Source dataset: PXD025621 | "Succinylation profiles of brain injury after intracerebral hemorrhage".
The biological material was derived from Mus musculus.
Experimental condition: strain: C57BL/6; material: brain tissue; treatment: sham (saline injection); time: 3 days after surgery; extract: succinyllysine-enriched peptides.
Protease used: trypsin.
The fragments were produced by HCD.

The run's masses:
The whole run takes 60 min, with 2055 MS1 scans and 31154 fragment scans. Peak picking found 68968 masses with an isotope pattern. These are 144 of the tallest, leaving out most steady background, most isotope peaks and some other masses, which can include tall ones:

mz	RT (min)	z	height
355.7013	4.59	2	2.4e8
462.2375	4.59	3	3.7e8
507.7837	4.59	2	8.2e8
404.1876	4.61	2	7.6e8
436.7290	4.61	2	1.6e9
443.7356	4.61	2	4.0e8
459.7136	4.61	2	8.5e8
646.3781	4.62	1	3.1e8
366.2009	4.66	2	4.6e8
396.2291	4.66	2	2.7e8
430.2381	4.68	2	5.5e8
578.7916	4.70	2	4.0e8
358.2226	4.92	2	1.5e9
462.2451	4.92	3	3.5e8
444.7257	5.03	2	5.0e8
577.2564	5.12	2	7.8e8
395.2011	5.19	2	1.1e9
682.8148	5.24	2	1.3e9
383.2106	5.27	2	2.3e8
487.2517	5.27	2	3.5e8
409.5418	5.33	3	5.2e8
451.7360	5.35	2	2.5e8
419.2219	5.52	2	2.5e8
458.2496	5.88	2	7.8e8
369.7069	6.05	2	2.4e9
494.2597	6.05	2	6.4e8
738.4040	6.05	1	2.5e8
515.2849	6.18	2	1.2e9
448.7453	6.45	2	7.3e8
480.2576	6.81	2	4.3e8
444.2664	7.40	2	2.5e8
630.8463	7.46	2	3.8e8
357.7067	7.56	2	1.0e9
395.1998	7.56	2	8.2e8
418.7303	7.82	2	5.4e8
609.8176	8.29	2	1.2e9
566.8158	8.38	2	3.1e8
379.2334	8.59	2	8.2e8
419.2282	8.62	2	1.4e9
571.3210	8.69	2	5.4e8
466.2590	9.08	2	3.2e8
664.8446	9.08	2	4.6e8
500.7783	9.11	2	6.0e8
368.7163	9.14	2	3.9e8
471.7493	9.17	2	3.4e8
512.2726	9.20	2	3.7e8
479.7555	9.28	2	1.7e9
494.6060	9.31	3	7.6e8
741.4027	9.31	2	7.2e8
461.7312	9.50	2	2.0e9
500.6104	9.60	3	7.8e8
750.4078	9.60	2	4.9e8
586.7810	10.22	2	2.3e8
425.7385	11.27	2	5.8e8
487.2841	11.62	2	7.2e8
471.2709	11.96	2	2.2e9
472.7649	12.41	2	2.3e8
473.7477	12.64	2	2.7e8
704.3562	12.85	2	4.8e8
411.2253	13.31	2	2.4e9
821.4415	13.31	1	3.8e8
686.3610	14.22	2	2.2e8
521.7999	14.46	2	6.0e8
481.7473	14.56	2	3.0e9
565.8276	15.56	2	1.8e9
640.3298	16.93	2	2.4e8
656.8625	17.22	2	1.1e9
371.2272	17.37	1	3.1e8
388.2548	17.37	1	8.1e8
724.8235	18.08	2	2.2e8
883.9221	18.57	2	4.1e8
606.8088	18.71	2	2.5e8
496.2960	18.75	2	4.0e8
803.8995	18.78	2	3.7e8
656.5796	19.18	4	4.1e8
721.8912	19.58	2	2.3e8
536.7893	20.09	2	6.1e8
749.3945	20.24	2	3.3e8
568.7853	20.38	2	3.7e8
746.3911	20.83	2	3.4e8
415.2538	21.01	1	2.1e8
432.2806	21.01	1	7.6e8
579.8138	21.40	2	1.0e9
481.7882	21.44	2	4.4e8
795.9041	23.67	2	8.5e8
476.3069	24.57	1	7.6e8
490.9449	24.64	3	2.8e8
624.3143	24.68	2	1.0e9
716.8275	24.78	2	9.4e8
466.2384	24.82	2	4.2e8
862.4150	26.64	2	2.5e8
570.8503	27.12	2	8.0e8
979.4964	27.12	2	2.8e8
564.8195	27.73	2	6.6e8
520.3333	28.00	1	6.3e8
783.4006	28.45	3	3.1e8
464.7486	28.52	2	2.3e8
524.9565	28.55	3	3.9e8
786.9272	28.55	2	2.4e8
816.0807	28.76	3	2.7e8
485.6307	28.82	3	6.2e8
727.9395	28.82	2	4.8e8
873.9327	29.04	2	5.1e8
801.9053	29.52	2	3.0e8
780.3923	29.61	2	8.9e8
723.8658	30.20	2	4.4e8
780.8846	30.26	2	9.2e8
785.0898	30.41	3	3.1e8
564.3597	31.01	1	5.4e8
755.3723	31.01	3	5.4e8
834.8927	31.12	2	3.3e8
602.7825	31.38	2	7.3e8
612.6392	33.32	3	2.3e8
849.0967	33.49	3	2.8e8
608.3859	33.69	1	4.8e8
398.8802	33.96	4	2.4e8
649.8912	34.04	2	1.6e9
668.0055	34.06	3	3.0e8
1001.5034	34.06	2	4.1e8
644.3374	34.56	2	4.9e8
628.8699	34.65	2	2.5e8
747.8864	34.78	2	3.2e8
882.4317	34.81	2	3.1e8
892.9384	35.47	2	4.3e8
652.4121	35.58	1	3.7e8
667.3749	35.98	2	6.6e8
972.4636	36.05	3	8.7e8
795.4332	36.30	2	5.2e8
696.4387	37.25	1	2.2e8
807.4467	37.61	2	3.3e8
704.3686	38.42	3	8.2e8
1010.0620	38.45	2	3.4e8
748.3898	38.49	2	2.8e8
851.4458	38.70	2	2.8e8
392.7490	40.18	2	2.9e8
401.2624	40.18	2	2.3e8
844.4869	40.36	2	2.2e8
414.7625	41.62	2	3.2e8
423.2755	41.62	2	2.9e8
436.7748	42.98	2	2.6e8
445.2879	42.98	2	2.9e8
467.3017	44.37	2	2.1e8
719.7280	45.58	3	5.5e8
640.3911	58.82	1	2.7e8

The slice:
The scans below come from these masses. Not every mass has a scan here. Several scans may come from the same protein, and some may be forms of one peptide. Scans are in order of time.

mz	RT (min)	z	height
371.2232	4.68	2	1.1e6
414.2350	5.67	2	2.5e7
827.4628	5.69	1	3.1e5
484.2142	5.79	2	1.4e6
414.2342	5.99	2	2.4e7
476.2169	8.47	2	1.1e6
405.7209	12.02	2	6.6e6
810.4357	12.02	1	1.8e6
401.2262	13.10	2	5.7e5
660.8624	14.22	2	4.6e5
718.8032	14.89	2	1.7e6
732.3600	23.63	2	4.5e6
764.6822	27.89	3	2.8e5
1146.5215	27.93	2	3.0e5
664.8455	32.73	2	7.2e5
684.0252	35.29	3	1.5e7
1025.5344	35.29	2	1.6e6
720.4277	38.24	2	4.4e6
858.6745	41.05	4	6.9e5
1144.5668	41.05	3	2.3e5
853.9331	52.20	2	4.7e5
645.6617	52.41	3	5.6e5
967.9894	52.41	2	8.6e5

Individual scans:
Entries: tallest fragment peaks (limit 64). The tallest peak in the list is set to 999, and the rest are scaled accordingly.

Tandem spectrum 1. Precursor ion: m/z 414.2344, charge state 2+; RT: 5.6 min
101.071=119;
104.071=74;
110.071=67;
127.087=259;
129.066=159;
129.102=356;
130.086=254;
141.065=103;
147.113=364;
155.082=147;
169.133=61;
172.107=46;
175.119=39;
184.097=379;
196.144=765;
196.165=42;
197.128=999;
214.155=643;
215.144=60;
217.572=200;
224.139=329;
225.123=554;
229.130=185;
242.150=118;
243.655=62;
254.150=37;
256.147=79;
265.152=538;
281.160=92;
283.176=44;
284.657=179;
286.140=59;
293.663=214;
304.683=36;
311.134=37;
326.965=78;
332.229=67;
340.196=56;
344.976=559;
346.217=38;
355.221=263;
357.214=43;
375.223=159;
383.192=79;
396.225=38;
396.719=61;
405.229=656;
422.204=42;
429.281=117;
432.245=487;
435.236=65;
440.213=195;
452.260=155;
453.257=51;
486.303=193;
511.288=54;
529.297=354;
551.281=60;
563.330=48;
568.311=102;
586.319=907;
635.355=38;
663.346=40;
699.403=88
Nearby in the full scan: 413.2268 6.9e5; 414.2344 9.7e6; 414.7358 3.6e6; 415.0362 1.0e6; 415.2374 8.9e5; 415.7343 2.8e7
Peptide matches:
1) QLGPGK[Succinyl]K (0.99)
Source protein: Excitatory amino acid transporter 2 (Slc1a2, P43006)
Ion assignments:
101.07  a1
127.09  int GP-CO
129.10  y1-H2O
130.09  y1-NH3
147.11  y1
155.08  int GP
214.16  a2
224.14  b2-H2O
225.12  b2-NH3
242.15  b2
265.15  y4²⁺
281.16  b3-H2O
286.14  int GK[Succinyl]
293.66  y5²⁺
357.21  y2-H2O
375.22  y2
383.19  int PGK[Succinyl]
396.23  b4
405.23  prec-H2O²⁺
432.25  y3
435.24  b5-H2O
440.21  int GPGK[Succinyl]
511.29  y4-H2O
529.30  y4
586.32  y5
663.35  b6-H2O
699.40  y6

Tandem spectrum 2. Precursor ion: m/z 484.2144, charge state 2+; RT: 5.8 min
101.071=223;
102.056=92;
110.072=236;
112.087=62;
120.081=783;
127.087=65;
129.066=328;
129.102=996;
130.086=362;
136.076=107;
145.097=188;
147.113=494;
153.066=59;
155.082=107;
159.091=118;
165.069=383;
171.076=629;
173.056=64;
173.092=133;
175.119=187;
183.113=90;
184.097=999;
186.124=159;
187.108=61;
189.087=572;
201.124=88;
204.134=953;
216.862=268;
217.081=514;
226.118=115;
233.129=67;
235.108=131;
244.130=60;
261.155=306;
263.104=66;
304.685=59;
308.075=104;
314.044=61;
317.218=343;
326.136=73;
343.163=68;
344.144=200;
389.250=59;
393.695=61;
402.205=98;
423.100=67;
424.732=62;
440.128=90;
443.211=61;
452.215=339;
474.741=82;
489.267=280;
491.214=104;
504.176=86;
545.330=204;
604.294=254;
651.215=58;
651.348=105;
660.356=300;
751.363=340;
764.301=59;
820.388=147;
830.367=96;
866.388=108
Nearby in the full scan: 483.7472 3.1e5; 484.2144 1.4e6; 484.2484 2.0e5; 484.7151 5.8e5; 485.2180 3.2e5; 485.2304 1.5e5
Peptide matches:
1) M[Oxidation]C[Carbamidomethyl]DK[Succinyl]LGK (0.99)
Source protein: Excitatory amino acid transporter 2 (Slc1a2, P43006)
Ion assignments:
129.10  y1-H2O
130.09  y1-NH3
147.11  y1
186.12  y2-H2O
187.11  y2-NH3
204.13  y2
308.08  b2
317.22  y3
423.10  b3
452.22  prec-CH4SO²⁺
504.18  int C[Carbamidomethyl]DK[Succinyl]
545.33  y4
651.22  b4
660.36  y5
764.30  b5
820.39  y6

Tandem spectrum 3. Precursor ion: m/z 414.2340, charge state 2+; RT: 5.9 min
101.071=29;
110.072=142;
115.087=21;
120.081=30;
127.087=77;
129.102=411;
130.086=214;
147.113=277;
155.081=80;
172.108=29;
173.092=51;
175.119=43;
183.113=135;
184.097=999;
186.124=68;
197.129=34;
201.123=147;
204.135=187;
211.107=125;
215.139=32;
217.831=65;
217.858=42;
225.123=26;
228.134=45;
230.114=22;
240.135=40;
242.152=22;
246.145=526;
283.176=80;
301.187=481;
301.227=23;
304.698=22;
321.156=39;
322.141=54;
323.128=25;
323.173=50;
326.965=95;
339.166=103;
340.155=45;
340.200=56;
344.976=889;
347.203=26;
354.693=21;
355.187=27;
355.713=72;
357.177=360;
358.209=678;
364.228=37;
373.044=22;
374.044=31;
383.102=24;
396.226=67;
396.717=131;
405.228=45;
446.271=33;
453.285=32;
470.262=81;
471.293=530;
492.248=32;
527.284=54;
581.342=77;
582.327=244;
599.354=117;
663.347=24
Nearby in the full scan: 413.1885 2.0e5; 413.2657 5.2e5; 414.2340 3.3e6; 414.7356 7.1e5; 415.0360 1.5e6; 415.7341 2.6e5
Peptide matches:
1) K[Succinyl]QLGPGK (0.99)
Source protein: Excitatory amino acid transporter 2 (Slc1a2, P43006)
Ion assignments:
101.07  imm Q
127.09  int GP-CO
129.10  y1-H2O
130.09  y1-NH3
147.11  y1
155.08  int GP
186.12  y2-H2O
201.12  a1
204.14  y2
242.15  int QL
283.18  y3-H2O
301.19  y3
339.17  b2-H2O
340.16  b2-NH3
340.20  y4-H2O
357.18  b2
358.21  y4
396.23  int QLGP
405.23  prec-H2O²⁺
470.26  b3
471.29  y5
527.28  b4
582.33  y6-NH3
599.35  y6
663.35  b6-H2O

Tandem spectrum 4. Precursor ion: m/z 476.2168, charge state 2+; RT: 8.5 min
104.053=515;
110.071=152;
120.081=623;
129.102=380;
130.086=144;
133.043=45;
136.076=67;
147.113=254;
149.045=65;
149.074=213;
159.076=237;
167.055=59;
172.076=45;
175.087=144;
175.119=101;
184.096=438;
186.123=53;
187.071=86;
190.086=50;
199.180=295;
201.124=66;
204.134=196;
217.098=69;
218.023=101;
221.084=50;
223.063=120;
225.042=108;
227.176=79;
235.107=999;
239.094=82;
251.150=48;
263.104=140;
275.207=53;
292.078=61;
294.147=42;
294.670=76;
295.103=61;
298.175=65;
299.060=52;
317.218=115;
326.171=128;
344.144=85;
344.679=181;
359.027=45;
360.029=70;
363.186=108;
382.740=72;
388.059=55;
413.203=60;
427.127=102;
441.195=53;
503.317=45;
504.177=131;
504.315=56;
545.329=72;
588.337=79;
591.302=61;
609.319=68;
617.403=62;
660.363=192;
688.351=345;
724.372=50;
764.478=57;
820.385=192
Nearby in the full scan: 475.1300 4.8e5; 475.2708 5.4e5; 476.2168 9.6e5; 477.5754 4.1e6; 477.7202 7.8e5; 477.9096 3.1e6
Compared with scan 2, the neutral mass is about 16.00 Da lighter. The peaks in common include scan 2's y1, y2, y3, y4 and y6. Moved by the same mass: scan 2's b2 to 292.08.
Peptide matches:
1) MC[Carbamidomethyl]DK[Succinyl]LGK (0.99)
Source protein: Excitatory amino acid transporter 2 (Slc1a2, P43006)
Ion assignments:
104.05  imm M
129.10  y1-H2O
130.09  y1-NH3
133.04  imm C(cam)
147.11  y1
186.12  y2-H2O
204.13  y2
292.08  b2
317.22  y3
545.33  y4
820.39  y6

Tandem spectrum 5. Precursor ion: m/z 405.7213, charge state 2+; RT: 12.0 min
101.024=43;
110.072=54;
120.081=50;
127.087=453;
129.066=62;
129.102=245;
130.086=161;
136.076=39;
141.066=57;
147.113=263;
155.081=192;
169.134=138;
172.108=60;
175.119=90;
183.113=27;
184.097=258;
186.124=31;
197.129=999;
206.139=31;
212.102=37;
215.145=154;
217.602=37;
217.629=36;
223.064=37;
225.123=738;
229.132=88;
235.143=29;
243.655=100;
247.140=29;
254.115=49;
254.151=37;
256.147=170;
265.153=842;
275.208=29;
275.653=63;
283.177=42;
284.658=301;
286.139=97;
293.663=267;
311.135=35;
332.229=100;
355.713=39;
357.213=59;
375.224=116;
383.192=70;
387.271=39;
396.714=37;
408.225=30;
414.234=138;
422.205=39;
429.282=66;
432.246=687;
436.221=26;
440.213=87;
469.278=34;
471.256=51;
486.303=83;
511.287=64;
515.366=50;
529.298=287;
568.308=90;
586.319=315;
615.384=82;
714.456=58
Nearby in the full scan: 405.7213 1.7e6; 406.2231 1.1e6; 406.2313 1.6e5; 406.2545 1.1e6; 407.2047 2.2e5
Compared with scan 1, this peptide measures about 17.03 Da lighter. Shared peaks include scan 1's y1, y2, y3, y4, y4²⁺, y5 and y5²⁺. Shifted by that mass: scan 1's b2 to 225.12.
Peptide matches:
1) [Gln->pyro-Glu]-QLGPGK[Succinyl]K (0.99)
Source protein: Excitatory amino acid transporter 2 (Slc1a2, P43006)
Ion assignments:
127.09  int GP-CO
129.10  y1-H2O
130.09  y1-NH3
147.11  y1
155.08  int GP
197.13  a2
212.10  int GPG
225.12  b2
254.15  a3
265.15  y4²⁺
286.14  int GK[Succinyl]
293.66  y5²⁺
357.21  y2-H2O
375.22  y2
383.19  int PGK[Succinyl]
396.71  prec-H2O²⁺
408.23  a5
414.23  y3-H2O
432.25  y3
436.22  b5
440.21  int GPGK[Succinyl]
511.29  y4-H2O
529.30  y4
586.32  y5

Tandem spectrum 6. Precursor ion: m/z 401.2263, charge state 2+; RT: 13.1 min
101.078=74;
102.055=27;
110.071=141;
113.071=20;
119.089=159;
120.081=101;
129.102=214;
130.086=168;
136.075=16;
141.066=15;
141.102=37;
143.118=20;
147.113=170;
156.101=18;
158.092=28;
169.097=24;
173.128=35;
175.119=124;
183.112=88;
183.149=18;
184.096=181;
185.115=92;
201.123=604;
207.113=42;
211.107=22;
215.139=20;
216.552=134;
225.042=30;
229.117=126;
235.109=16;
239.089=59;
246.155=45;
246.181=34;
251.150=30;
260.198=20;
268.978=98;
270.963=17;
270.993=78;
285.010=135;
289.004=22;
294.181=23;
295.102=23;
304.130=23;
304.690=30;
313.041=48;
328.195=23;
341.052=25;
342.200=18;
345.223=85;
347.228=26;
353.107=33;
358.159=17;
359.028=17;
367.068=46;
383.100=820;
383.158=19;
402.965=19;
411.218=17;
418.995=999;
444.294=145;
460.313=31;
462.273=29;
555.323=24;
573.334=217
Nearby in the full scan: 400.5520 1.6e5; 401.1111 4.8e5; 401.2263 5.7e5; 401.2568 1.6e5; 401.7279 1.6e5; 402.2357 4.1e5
Peptide matches:
1) DLEVVAR (0.98)
Source protein: Excitatory amino acid transporter 2 (Slc1a2, P43006)
Ion assignments:
102.06  imm E
158.09  y1-NH3
175.12  y1
201.12  a2
211.11  b2-H2O
229.12  b2
246.16  y2
328.20  y3-NH3
342.20  int LEV
345.22  y3
358.16  b3
444.29  y4
555.32  y5-H2O
573.33  y5

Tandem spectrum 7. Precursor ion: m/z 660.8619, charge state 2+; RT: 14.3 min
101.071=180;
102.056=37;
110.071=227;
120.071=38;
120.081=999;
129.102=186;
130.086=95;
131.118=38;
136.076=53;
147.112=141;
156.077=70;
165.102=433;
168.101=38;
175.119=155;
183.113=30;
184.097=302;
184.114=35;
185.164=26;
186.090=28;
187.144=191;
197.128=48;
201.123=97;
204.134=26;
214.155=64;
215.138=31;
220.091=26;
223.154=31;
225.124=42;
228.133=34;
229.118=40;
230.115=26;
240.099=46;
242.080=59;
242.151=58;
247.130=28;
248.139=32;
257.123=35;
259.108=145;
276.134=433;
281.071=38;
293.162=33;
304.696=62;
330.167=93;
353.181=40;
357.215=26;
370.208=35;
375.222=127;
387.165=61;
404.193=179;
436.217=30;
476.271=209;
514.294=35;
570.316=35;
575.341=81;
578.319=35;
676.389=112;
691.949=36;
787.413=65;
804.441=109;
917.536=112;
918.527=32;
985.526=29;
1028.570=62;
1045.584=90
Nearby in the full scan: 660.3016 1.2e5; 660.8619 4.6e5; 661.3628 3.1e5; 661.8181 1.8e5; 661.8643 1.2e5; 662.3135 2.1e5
Peptide matches:
1) FQQIQTVTK[Succinyl]K (0.90)
Source protein: Excitatory amino acid transporter 2 (Slc1a2, P43006)
Ion assignments:
101.07  imm Q
120.08  imm F
129.10  y1-H2O
130.09  y1-NH3
147.11  y1
183.11  int TV-H2O
201.12  int TV
214.16  int QI-CO
230.12  int QT
242.15  int QI
248.14  a2
257.12  int QQ
259.11  b2-NH3
276.13  b2
330.17  int TK[Succinyl]
357.22  y2-H2O
370.21  int QQI
375.22  y2
387.17  b3-NH3
404.19  b3
476.27  y3
514.29  y8-H2O²⁺
575.34  y4
578.32  y9-H2O²⁺
676.39  y5
787.41  y6-NH3
804.44  y6
917.54  y7
1028.57  y8-NH3
1045.58  y8

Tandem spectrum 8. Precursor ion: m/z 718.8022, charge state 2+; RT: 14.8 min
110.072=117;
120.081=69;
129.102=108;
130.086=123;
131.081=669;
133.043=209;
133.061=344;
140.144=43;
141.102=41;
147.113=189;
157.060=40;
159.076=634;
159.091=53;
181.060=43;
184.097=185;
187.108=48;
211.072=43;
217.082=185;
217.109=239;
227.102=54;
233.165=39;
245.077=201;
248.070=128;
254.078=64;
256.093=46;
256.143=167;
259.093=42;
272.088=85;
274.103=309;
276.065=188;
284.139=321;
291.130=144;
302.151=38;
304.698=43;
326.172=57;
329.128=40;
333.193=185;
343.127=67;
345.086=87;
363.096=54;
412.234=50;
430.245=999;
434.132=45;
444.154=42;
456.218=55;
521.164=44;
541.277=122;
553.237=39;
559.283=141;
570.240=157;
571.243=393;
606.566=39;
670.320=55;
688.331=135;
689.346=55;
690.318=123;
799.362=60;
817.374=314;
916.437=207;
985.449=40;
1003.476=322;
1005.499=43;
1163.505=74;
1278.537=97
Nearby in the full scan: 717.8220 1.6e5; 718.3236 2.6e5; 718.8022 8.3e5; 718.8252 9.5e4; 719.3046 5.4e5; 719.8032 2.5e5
Peptide matches:
1) SADC[Carbamidomethyl]SVEEEPWK (0.99)
Source protein: Excitatory amino acid transporter 2 (Slc1a2, P43006)
Ion assignments:
129.10  y1-H2O
130.09  y1-NH3
131.08  a2
133.04  imm C(cam)
147.11  y1
159.08  b2
159.09  imm W
187.11  int SV
227.10  int EP
248.07  int C[Carbamidomethyl]S
256.09  b3-H2O
256.14  int PW-CO
259.09  int EE
274.10  b3
276.07  int DC[Carbamidomethyl]
284.14  int PW
333.19  y2
345.09  int DC[Carbamidomethyl]S-H2O
363.10  int DC[Carbamidomethyl]S
412.23  y3-H2O
430.25  y3
434.13  b4
521.16  b5
541.28  y4-H2O
559.28  y4
670.32  y5-H2O
688.33  y5
799.36  y6-H2O
817.37  y6
916.44  y7
1003.48  y8
1163.51  y9
1278.54  y10

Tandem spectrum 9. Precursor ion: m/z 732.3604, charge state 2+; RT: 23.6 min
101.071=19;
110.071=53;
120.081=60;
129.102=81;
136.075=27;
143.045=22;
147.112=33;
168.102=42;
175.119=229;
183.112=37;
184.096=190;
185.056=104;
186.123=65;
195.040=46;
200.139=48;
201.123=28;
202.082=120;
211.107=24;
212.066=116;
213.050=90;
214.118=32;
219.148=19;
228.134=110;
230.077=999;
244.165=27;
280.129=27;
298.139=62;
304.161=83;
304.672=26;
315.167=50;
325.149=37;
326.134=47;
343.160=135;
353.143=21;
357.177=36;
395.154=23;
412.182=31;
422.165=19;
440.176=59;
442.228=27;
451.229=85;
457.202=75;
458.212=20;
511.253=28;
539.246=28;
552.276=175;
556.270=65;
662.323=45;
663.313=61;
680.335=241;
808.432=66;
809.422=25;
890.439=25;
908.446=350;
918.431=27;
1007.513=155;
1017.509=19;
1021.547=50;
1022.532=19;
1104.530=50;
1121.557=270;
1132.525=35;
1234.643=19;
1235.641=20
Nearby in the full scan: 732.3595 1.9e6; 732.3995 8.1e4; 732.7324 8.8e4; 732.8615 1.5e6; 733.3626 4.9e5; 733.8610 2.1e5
Peptide matches:
1) DNINVK[Succinyl]QTFER (0.99)
Source protein: Ras-related protein Rab-3C (Rab3c, P62823) (or a close relative)
Ion assignments:
101.07  imm Q
120.08  imm F
175.12  y1
186.12  int NV-CO
200.14  int NI-CO
202.08  a2
212.07  b2-H2O
213.05  b2-NH3
214.12  int NV
228.13  int NI
230.08  b2
304.16  y2
315.17  a3
325.15  b3-H2O
326.13  b3-NH3
343.16  b3
357.18  int K[Succinyl]Q
440.18  b4-NH3
442.23  int NVK[Succinyl]
451.23  y3
457.20  b4
539.25  b5-NH3
552.28  y4
556.27  b5
662.32  y5-H2O
663.31  y5-NH3
680.34  y5
890.44  y6-H2O
908.45  y6
1007.51  y7
1104.53  y8-NH3
1121.56  y8
1234.64  y9
1235.64  y9 13C

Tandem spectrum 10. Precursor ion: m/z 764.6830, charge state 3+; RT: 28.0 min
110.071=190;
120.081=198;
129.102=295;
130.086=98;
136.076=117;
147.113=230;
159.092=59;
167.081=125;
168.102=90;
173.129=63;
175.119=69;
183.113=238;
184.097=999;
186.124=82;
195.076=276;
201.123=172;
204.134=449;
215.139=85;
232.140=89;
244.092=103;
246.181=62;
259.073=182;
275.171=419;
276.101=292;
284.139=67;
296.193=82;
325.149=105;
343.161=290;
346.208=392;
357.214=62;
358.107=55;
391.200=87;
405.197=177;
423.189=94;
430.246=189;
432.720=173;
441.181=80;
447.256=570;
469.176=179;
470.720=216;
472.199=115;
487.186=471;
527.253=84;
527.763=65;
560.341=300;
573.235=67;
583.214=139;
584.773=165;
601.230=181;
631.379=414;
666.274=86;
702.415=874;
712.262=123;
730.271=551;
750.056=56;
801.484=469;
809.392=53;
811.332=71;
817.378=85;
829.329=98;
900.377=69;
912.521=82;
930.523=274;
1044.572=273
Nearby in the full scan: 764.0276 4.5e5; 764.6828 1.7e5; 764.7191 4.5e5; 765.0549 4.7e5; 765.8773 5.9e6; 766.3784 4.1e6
Peptide matches:
1) VTLAAN[Deamidated]GK[Succinyl]SADC[Carbamidomethyl]SVEEEPWK (0.40)
Source protein: Excitatory amino acid transporter 2 (Slc1a2, P43006), if the peptide is right
Ion assignments:
129.10  y1-H2O
130.09  y1-NH3
147.11  y1
159.09  imm W
173.13  a2
183.11  b2-H2O
201.12  b2
296.19  b3-H2O
430.25  y3
666.27  y11-H2O²⁺
817.38  y6

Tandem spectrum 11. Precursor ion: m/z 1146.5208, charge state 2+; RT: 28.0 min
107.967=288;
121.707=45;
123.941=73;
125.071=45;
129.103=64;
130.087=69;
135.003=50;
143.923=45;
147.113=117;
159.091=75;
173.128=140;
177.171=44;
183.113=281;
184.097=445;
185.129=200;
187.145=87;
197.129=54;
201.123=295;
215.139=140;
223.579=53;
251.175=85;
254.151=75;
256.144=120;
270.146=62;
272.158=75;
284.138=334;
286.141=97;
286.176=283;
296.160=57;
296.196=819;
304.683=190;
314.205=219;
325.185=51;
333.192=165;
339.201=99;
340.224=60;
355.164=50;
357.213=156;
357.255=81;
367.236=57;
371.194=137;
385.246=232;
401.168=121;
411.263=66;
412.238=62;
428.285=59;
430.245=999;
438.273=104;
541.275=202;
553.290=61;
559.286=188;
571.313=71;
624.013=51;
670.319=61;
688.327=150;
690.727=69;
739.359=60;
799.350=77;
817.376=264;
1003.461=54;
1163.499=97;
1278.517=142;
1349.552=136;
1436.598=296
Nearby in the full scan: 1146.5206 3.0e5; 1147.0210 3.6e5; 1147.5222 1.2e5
Against scan 8, the neutral mass is about 855.44 Da heavier. Shared peaks include that scan's y2, y3, y4, y5, y6, y8, y9 and y10.
Peptide matches:
1) VTLAAN[Deamidated]GK[Succinyl]SADC[Carbamidomethyl]SVEEEPWK (0.90)
Source protein: Excitatory amino acid transporter 2 (Slc1a2, P43006)
Ion assignments:
129.10  y1-H2O
130.09  y1-NH3
147.11  y1
159.09  imm W
173.13  a2
183.11  b2-H2O
185.13  int LA
187.15  int TL-CO
197.13  int TL-H2O
201.12  b2
215.14  int TL
256.14  int PW-CO
284.14  int PW
286.14  int GK[Succinyl]
286.18  int TLA
296.20  b3-H2O
314.21  b3
333.19  y2
357.21  int TLAA
367.24  b4-H2O
371.19  int LAAN[Deamidated]
385.25  b4
401.17  int N[Deamidated]GK[Succinyl]
430.25  y3
438.27  b5-H2O
541.28  y4-H2O
553.29  b6-H2O
559.29  y4
571.31  b6
670.32  y5-H2O
688.33  y5
799.35  y6-H2O
817.38  y6
1003.46  y8
1163.50  y9
1278.52  y10
1349.55  y11
1436.60  y12

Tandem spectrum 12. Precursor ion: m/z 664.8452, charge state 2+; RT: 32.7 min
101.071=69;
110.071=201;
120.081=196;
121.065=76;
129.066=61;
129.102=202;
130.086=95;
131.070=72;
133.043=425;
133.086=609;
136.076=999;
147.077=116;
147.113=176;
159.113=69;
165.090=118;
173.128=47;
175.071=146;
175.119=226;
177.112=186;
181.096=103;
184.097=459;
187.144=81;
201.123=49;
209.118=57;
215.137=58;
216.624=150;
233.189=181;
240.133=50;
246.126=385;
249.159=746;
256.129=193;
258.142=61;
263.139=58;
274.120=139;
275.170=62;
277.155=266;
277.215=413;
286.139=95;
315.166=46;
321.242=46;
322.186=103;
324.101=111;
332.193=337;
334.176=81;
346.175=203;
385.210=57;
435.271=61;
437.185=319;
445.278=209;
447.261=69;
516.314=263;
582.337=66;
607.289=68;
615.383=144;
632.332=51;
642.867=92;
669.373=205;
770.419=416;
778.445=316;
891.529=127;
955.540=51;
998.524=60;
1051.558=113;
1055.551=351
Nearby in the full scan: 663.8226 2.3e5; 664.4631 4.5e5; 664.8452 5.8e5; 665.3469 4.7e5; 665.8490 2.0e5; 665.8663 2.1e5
Peptide matches:
1) SSVGK[Succinyl]TSFLFR (0.90)
Source protein: Ras-related protein Rab-3C (Rab3c, P62823) (or a close relative)
Ion assignments:
120.08  imm F
147.08  a2
175.07  b2
175.12  y1
256.13  b3-H2O
322.19  y2
435.27  y3
582.34  y4
669.37  y5
770.42  y6
998.52  y7
1055.55  y8

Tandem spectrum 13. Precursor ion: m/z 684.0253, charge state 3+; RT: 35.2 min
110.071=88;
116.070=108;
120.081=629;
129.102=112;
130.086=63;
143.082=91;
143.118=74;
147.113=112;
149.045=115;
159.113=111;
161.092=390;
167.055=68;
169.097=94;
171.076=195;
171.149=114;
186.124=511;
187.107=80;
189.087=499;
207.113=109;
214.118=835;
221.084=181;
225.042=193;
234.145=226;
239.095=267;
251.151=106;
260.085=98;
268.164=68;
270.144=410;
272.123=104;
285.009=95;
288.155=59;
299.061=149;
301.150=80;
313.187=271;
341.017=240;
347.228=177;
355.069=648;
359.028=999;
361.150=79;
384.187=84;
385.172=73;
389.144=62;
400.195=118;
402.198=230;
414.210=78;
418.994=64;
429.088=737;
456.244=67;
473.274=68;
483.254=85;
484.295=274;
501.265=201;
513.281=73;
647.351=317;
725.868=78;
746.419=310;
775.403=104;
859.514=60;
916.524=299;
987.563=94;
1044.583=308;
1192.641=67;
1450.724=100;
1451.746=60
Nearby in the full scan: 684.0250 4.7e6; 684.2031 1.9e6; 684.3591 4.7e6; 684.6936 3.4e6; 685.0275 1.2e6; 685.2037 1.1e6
Peptide matches:
1) TSVNVVGDSFGAGIVYHLSK (0.99)
Source protein: Excitatory amino acid transporter 2 (Slc1a2, P43006)
Ion assignments:
110.07  imm H
120.08  imm F
129.10  y1-H2O
130.09  y1-NH3
147.11  y1
159.11  int SV-CO
161.09  a2
169.10  int SV-H2O
171.08  b2-H2O
186.12  int VN-CO
187.11  int SV
189.09  b2
214.12  int VN
234.15  y2
251.15  int HL
260.09  int GDS
270.14  b3-H2O
272.12  int VGD
288.16  b3
301.15  int SVN
313.19  int VNV
347.23  y3
384.19  b4-H2O
385.17  b4-NH3
400.20  int VYH
402.20  b4
414.21  int YHL
473.27  a5
483.25  b5-H2O
501.27  b5
513.28  int IVYH
647.35  y5
725.87  y14²⁺
746.42  y6
775.40  y15²⁺
916.52  y8
987.56  y9
1044.58  y10
1450.72  y14

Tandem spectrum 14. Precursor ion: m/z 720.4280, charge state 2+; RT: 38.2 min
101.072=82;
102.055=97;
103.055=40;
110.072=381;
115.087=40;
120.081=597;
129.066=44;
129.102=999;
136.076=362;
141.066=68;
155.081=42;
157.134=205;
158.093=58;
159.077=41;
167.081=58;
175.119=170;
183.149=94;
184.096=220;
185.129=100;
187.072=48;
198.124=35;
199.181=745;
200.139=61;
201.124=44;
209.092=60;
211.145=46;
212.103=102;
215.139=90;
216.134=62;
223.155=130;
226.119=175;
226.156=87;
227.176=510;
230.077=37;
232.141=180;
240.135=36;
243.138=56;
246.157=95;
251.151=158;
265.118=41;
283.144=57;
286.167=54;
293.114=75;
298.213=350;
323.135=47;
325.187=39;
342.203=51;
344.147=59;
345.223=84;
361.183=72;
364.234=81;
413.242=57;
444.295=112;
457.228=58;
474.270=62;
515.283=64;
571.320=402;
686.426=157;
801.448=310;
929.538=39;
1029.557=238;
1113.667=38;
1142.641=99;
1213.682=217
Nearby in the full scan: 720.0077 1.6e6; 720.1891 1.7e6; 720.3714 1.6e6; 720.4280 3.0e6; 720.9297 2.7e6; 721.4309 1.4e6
Relative to scan 6, the neutral mass is about 638.40 Da heavier. The peaks in common include scan 6's y1, y2, y3 and y4.
Peptide matches:
1) IIAIK[Succinyl]DLEVVAR (0.99)
Source protein: Excitatory amino acid transporter 2 (Slc1a2, P43006)
Ion assignments:
102.06  imm E
158.09  y1-NH3
175.12  y1
199.18  a2
227.18  b2
246.16  y2
298.21  b3
342.20  int LEV
345.22  y3
413.24  int AIK[Succinyl]
444.30  y4
457.23  int IK[Succinyl]D
515.28  y8²⁺
686.43  y6
801.45  y7
1029.56  y8
1142.64  y9
1213.68  y10

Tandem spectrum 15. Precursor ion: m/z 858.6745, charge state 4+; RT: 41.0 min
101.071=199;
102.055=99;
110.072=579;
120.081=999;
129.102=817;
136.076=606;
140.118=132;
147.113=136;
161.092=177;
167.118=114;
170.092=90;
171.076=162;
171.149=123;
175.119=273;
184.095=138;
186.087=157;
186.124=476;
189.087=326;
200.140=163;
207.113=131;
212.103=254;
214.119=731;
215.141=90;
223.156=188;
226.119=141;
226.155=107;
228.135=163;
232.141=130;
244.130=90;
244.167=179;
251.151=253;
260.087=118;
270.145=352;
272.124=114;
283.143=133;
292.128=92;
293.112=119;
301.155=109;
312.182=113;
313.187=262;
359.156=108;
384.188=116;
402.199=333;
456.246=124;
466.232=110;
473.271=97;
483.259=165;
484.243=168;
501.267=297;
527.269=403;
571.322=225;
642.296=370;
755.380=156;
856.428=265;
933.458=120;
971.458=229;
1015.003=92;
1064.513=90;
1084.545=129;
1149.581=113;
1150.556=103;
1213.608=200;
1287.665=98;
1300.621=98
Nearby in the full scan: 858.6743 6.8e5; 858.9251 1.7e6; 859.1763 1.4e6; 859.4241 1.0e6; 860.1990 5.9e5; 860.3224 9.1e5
Against scan 13, the neutral mass is about 1381.61 Da heavier. Recurring here: that scan's b2, b4 and b5.
Peptide matches:
1) TSVNVVGDSFGAGIVYHLSK[Succinyl]SELDTIDSQHR (0.99)
Source protein: Excitatory amino acid transporter 2 (Slc1a2, P43006)
Ion assignments:
101.07  imm Q
102.06  imm E
110.07  imm H
120.08  imm F
136.08  imm Y
161.09  a2
171.08  b2-H2O
175.12  y1
186.09  int GAG
186.12  int VN-CO
189.09  b2
214.12  int VN
215.14  int TI
223.16  int HL-CO
251.15  int HL
260.09  int GDS
270.15  b3-H2O
272.12  int VGD
292.13  int SFG
312.18  y2
313.19  int VNV
359.16  int VGDS
384.19  b4-H2O
402.20  b4
473.27  a5
483.26  b5-H2O
484.24  b5-NH3
501.27  b5
527.27  y4
642.30  y5
755.38  y6
856.43  y7
933.46  y15²⁺
971.46  y8
1015.00  y16²⁺
1064.51  y17²⁺
1084.55  y9
1149.58  y19²⁺
1213.61  y21²⁺
1300.62  y11

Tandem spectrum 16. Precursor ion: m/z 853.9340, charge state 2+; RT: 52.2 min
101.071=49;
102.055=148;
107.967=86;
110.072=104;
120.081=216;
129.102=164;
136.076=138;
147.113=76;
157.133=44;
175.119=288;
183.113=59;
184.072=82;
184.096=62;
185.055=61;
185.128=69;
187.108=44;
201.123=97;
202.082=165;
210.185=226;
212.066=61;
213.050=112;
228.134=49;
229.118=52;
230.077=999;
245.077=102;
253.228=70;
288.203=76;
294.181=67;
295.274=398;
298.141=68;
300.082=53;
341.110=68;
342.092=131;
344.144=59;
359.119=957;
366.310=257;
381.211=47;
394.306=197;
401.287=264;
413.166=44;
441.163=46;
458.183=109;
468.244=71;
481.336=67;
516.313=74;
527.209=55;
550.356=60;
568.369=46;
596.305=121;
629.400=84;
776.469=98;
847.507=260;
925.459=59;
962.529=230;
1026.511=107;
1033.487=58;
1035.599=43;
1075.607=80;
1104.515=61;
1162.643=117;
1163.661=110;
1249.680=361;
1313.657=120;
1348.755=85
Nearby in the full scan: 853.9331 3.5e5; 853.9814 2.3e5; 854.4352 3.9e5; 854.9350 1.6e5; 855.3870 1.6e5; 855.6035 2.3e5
Peptide matches:
1) NDEVSSLDAFLDLIR (0.99)
Source protein: Excitatory amino acid transporter 2 (Slc1a2, P43006)
Ion assignments:
102.06  imm E
120.08  imm F
175.12  y1
183.11  int SL-H2O
187.11  int VS
201.12  int SL
202.08  a2
212.07  b2-H2O
213.05  b2-NH3
229.12  int EV
230.08  b2
245.08  int DE
288.20  y2
341.11  b3-H2O
342.09  b3-NH3
344.14  int DEV
359.12  b3
401.29  y3
441.16  b4-NH3
458.18  b4
516.31  y4
527.21  b5-H2O
629.40  y5
776.47  y6
847.51  y7
962.53  y8
1075.61  y9
1162.64  y10
1249.68  y11
1348.76  y12

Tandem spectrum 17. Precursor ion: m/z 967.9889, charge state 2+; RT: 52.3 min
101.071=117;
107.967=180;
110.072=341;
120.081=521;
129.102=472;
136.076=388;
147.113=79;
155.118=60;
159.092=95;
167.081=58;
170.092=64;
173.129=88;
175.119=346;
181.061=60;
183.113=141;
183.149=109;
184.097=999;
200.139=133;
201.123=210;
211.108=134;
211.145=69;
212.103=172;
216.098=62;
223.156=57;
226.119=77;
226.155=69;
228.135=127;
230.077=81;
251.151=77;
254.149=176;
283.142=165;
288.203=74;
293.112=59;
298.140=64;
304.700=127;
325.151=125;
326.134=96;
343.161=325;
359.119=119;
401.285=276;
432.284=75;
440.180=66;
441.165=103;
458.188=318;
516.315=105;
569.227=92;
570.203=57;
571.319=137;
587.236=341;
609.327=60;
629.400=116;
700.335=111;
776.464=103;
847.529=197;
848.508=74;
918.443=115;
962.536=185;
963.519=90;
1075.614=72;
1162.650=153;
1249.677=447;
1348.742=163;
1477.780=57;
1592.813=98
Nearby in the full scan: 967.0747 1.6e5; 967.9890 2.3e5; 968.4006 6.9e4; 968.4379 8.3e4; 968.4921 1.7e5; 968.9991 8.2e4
Relative to scan 16, this peptide measures about 228.11 Da heavier. Recurring here: scan 16's y4, y5, y6, y8, y9, y10, y11 and y12. Moved by the same mass: scan 16's b2 to 458.19 (b3 here), b3 to 587.24 (b4 here).
Peptide matches:
1) K[Succinyl]NDEVSSLDAFLDLIR (0.99)
Source protein: Excitatory amino acid transporter 2 (Slc1a2, P43006)
Ion assignments:
120.08  imm F
175.12  y1
201.12  a1
230.08  int ND
288.20  y2
325.15  b2-H2O
326.13  b2-NH3
343.16  b2
359.12  int NDE
401.29  y3
440.18  b3-H2O
441.17  b3-NH3
458.19  b3
516.32  y4
569.23  b4-H2O
570.20  b4-NH3
587.24  b4
629.40  y5
776.46  y6
962.54  y8
1075.61  y9
1162.65  y10
1249.68  y11
1348.74  y12
1477.78  y13
1592.81  y14

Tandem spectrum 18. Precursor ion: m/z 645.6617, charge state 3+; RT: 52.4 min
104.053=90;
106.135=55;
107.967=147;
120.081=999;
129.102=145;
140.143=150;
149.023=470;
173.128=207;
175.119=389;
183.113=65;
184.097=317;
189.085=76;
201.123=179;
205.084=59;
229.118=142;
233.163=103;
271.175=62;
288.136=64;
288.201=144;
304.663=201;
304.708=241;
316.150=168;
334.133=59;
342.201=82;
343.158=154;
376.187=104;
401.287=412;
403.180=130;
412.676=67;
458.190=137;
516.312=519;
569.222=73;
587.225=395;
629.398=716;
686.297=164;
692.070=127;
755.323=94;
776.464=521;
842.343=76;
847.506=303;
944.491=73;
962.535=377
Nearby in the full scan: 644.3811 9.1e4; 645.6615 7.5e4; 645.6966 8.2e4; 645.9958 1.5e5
Same neutral mass as scan 17, in a different charge state and at about the same time. Shared peaks include that scan's b4, y1, y2, y3, y4, y5, y6 and y8.
Peptide matches:
1) K[Succinyl]NDEVSSLDAFLDLIR (0.99)
Source protein: Excitatory amino acid transporter 2 (Slc1a2, P43006)
Ion assignments:
120.08  imm F
175.12  y1
201.12  a1
229.12  int EV
271.18  y2-NH3
288.20  y2
316.15  int EVS
342.20  int LDL
343.16  b2
376.19  int FLD
401.29  y3
403.18  int EVSS
458.19  b3
516.31  y4
569.22  b4-H2O
587.23  b4
629.40  y5
686.30  b5
755.32  b6-H2O
776.46  y6
842.34  b7-H2O
847.51  y7
962.54  y8

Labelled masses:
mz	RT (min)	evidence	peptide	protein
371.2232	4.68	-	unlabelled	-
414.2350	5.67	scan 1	QLGPGK[Succinyl]K	Slc1a2
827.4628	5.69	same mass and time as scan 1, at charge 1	QLGPGK[Succinyl]K	Slc1a2
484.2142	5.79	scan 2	M[Oxidation]C[Carbamidomethyl]DK[Succinyl]LGK	Slc1a2
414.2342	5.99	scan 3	K[Succinyl]QLGPGK	Slc1a2
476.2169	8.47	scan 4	MC[Carbamidomethyl]DK[Succinyl]LGK	Slc1a2
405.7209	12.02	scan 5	[Gln->pyro-Glu]-QLGPGK[Succinyl]K	Slc1a2
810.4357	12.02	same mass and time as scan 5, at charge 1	[Gln->pyro-Glu]-QLGPGK[Succinyl]K	Slc1a2
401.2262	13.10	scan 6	DLEVVAR	Slc1a2
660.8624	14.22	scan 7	FQQIQTVTK[Succinyl]K	Slc1a2
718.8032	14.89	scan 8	SADC[Carbamidomethyl]SVEEEPWK	Slc1a2
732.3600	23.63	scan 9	DNINVK[Succinyl]QTFER	Rab3c (or a close relative)
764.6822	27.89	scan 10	VTLAAN[Deamidated]GK[Succinyl]SADC[Carbamidomethyl]SVEEEPWK (only a guess)	Slc1a2, if the peptide is right
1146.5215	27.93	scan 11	VTLAAN[Deamidated]GK[Succinyl]SADC[Carbamidomethyl]SVEEEPWK	Slc1a2
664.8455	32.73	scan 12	SSVGK[Succinyl]TSFLFR	Rab3c (or a close relative)
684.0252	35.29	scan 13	TSVNVVGDSFGAGIVYHLSK	Slc1a2
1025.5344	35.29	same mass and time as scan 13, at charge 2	TSVNVVGDSFGAGIVYHLSK	Slc1a2
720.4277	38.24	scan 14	IIAIK[Succinyl]DLEVVAR	Slc1a2
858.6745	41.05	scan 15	TSVNVVGDSFGAGIVYHLSK[Succinyl]SELDTIDSQHR	Slc1a2
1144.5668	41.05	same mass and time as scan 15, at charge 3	TSVNVVGDSFGAGIVYHLSK[Succinyl]SELDTIDSQHR	Slc1a2
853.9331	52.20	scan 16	NDEVSSLDAFLDLIR	Slc1a2
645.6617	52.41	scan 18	K[Succinyl]NDEVSSLDAFLDLIR	Slc1a2
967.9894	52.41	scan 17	K[Succinyl]NDEVSSLDAFLDLIR	Slc1a2

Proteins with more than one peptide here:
- Scans 1, 2, 3, 4, 5, 6, 7, 8, 11, 13, 14, 15, 16, 17 and 18: 12 peptides of Excitatory amino acid transporter 2 (Slc1a2, P43006). These scans cover residues 37-43, 151-173, 185-194, 299-310, 478-508 and 550-569 of its 572 residues. Scan 10 may belong here too.
- Scans 9 and 12: 2 peptides of Ras-related protein Rab-3C (Rab3c, P62823). These scans cover residues 39-49 and 176-186 of its 227 residues. Each could also come from a close relative.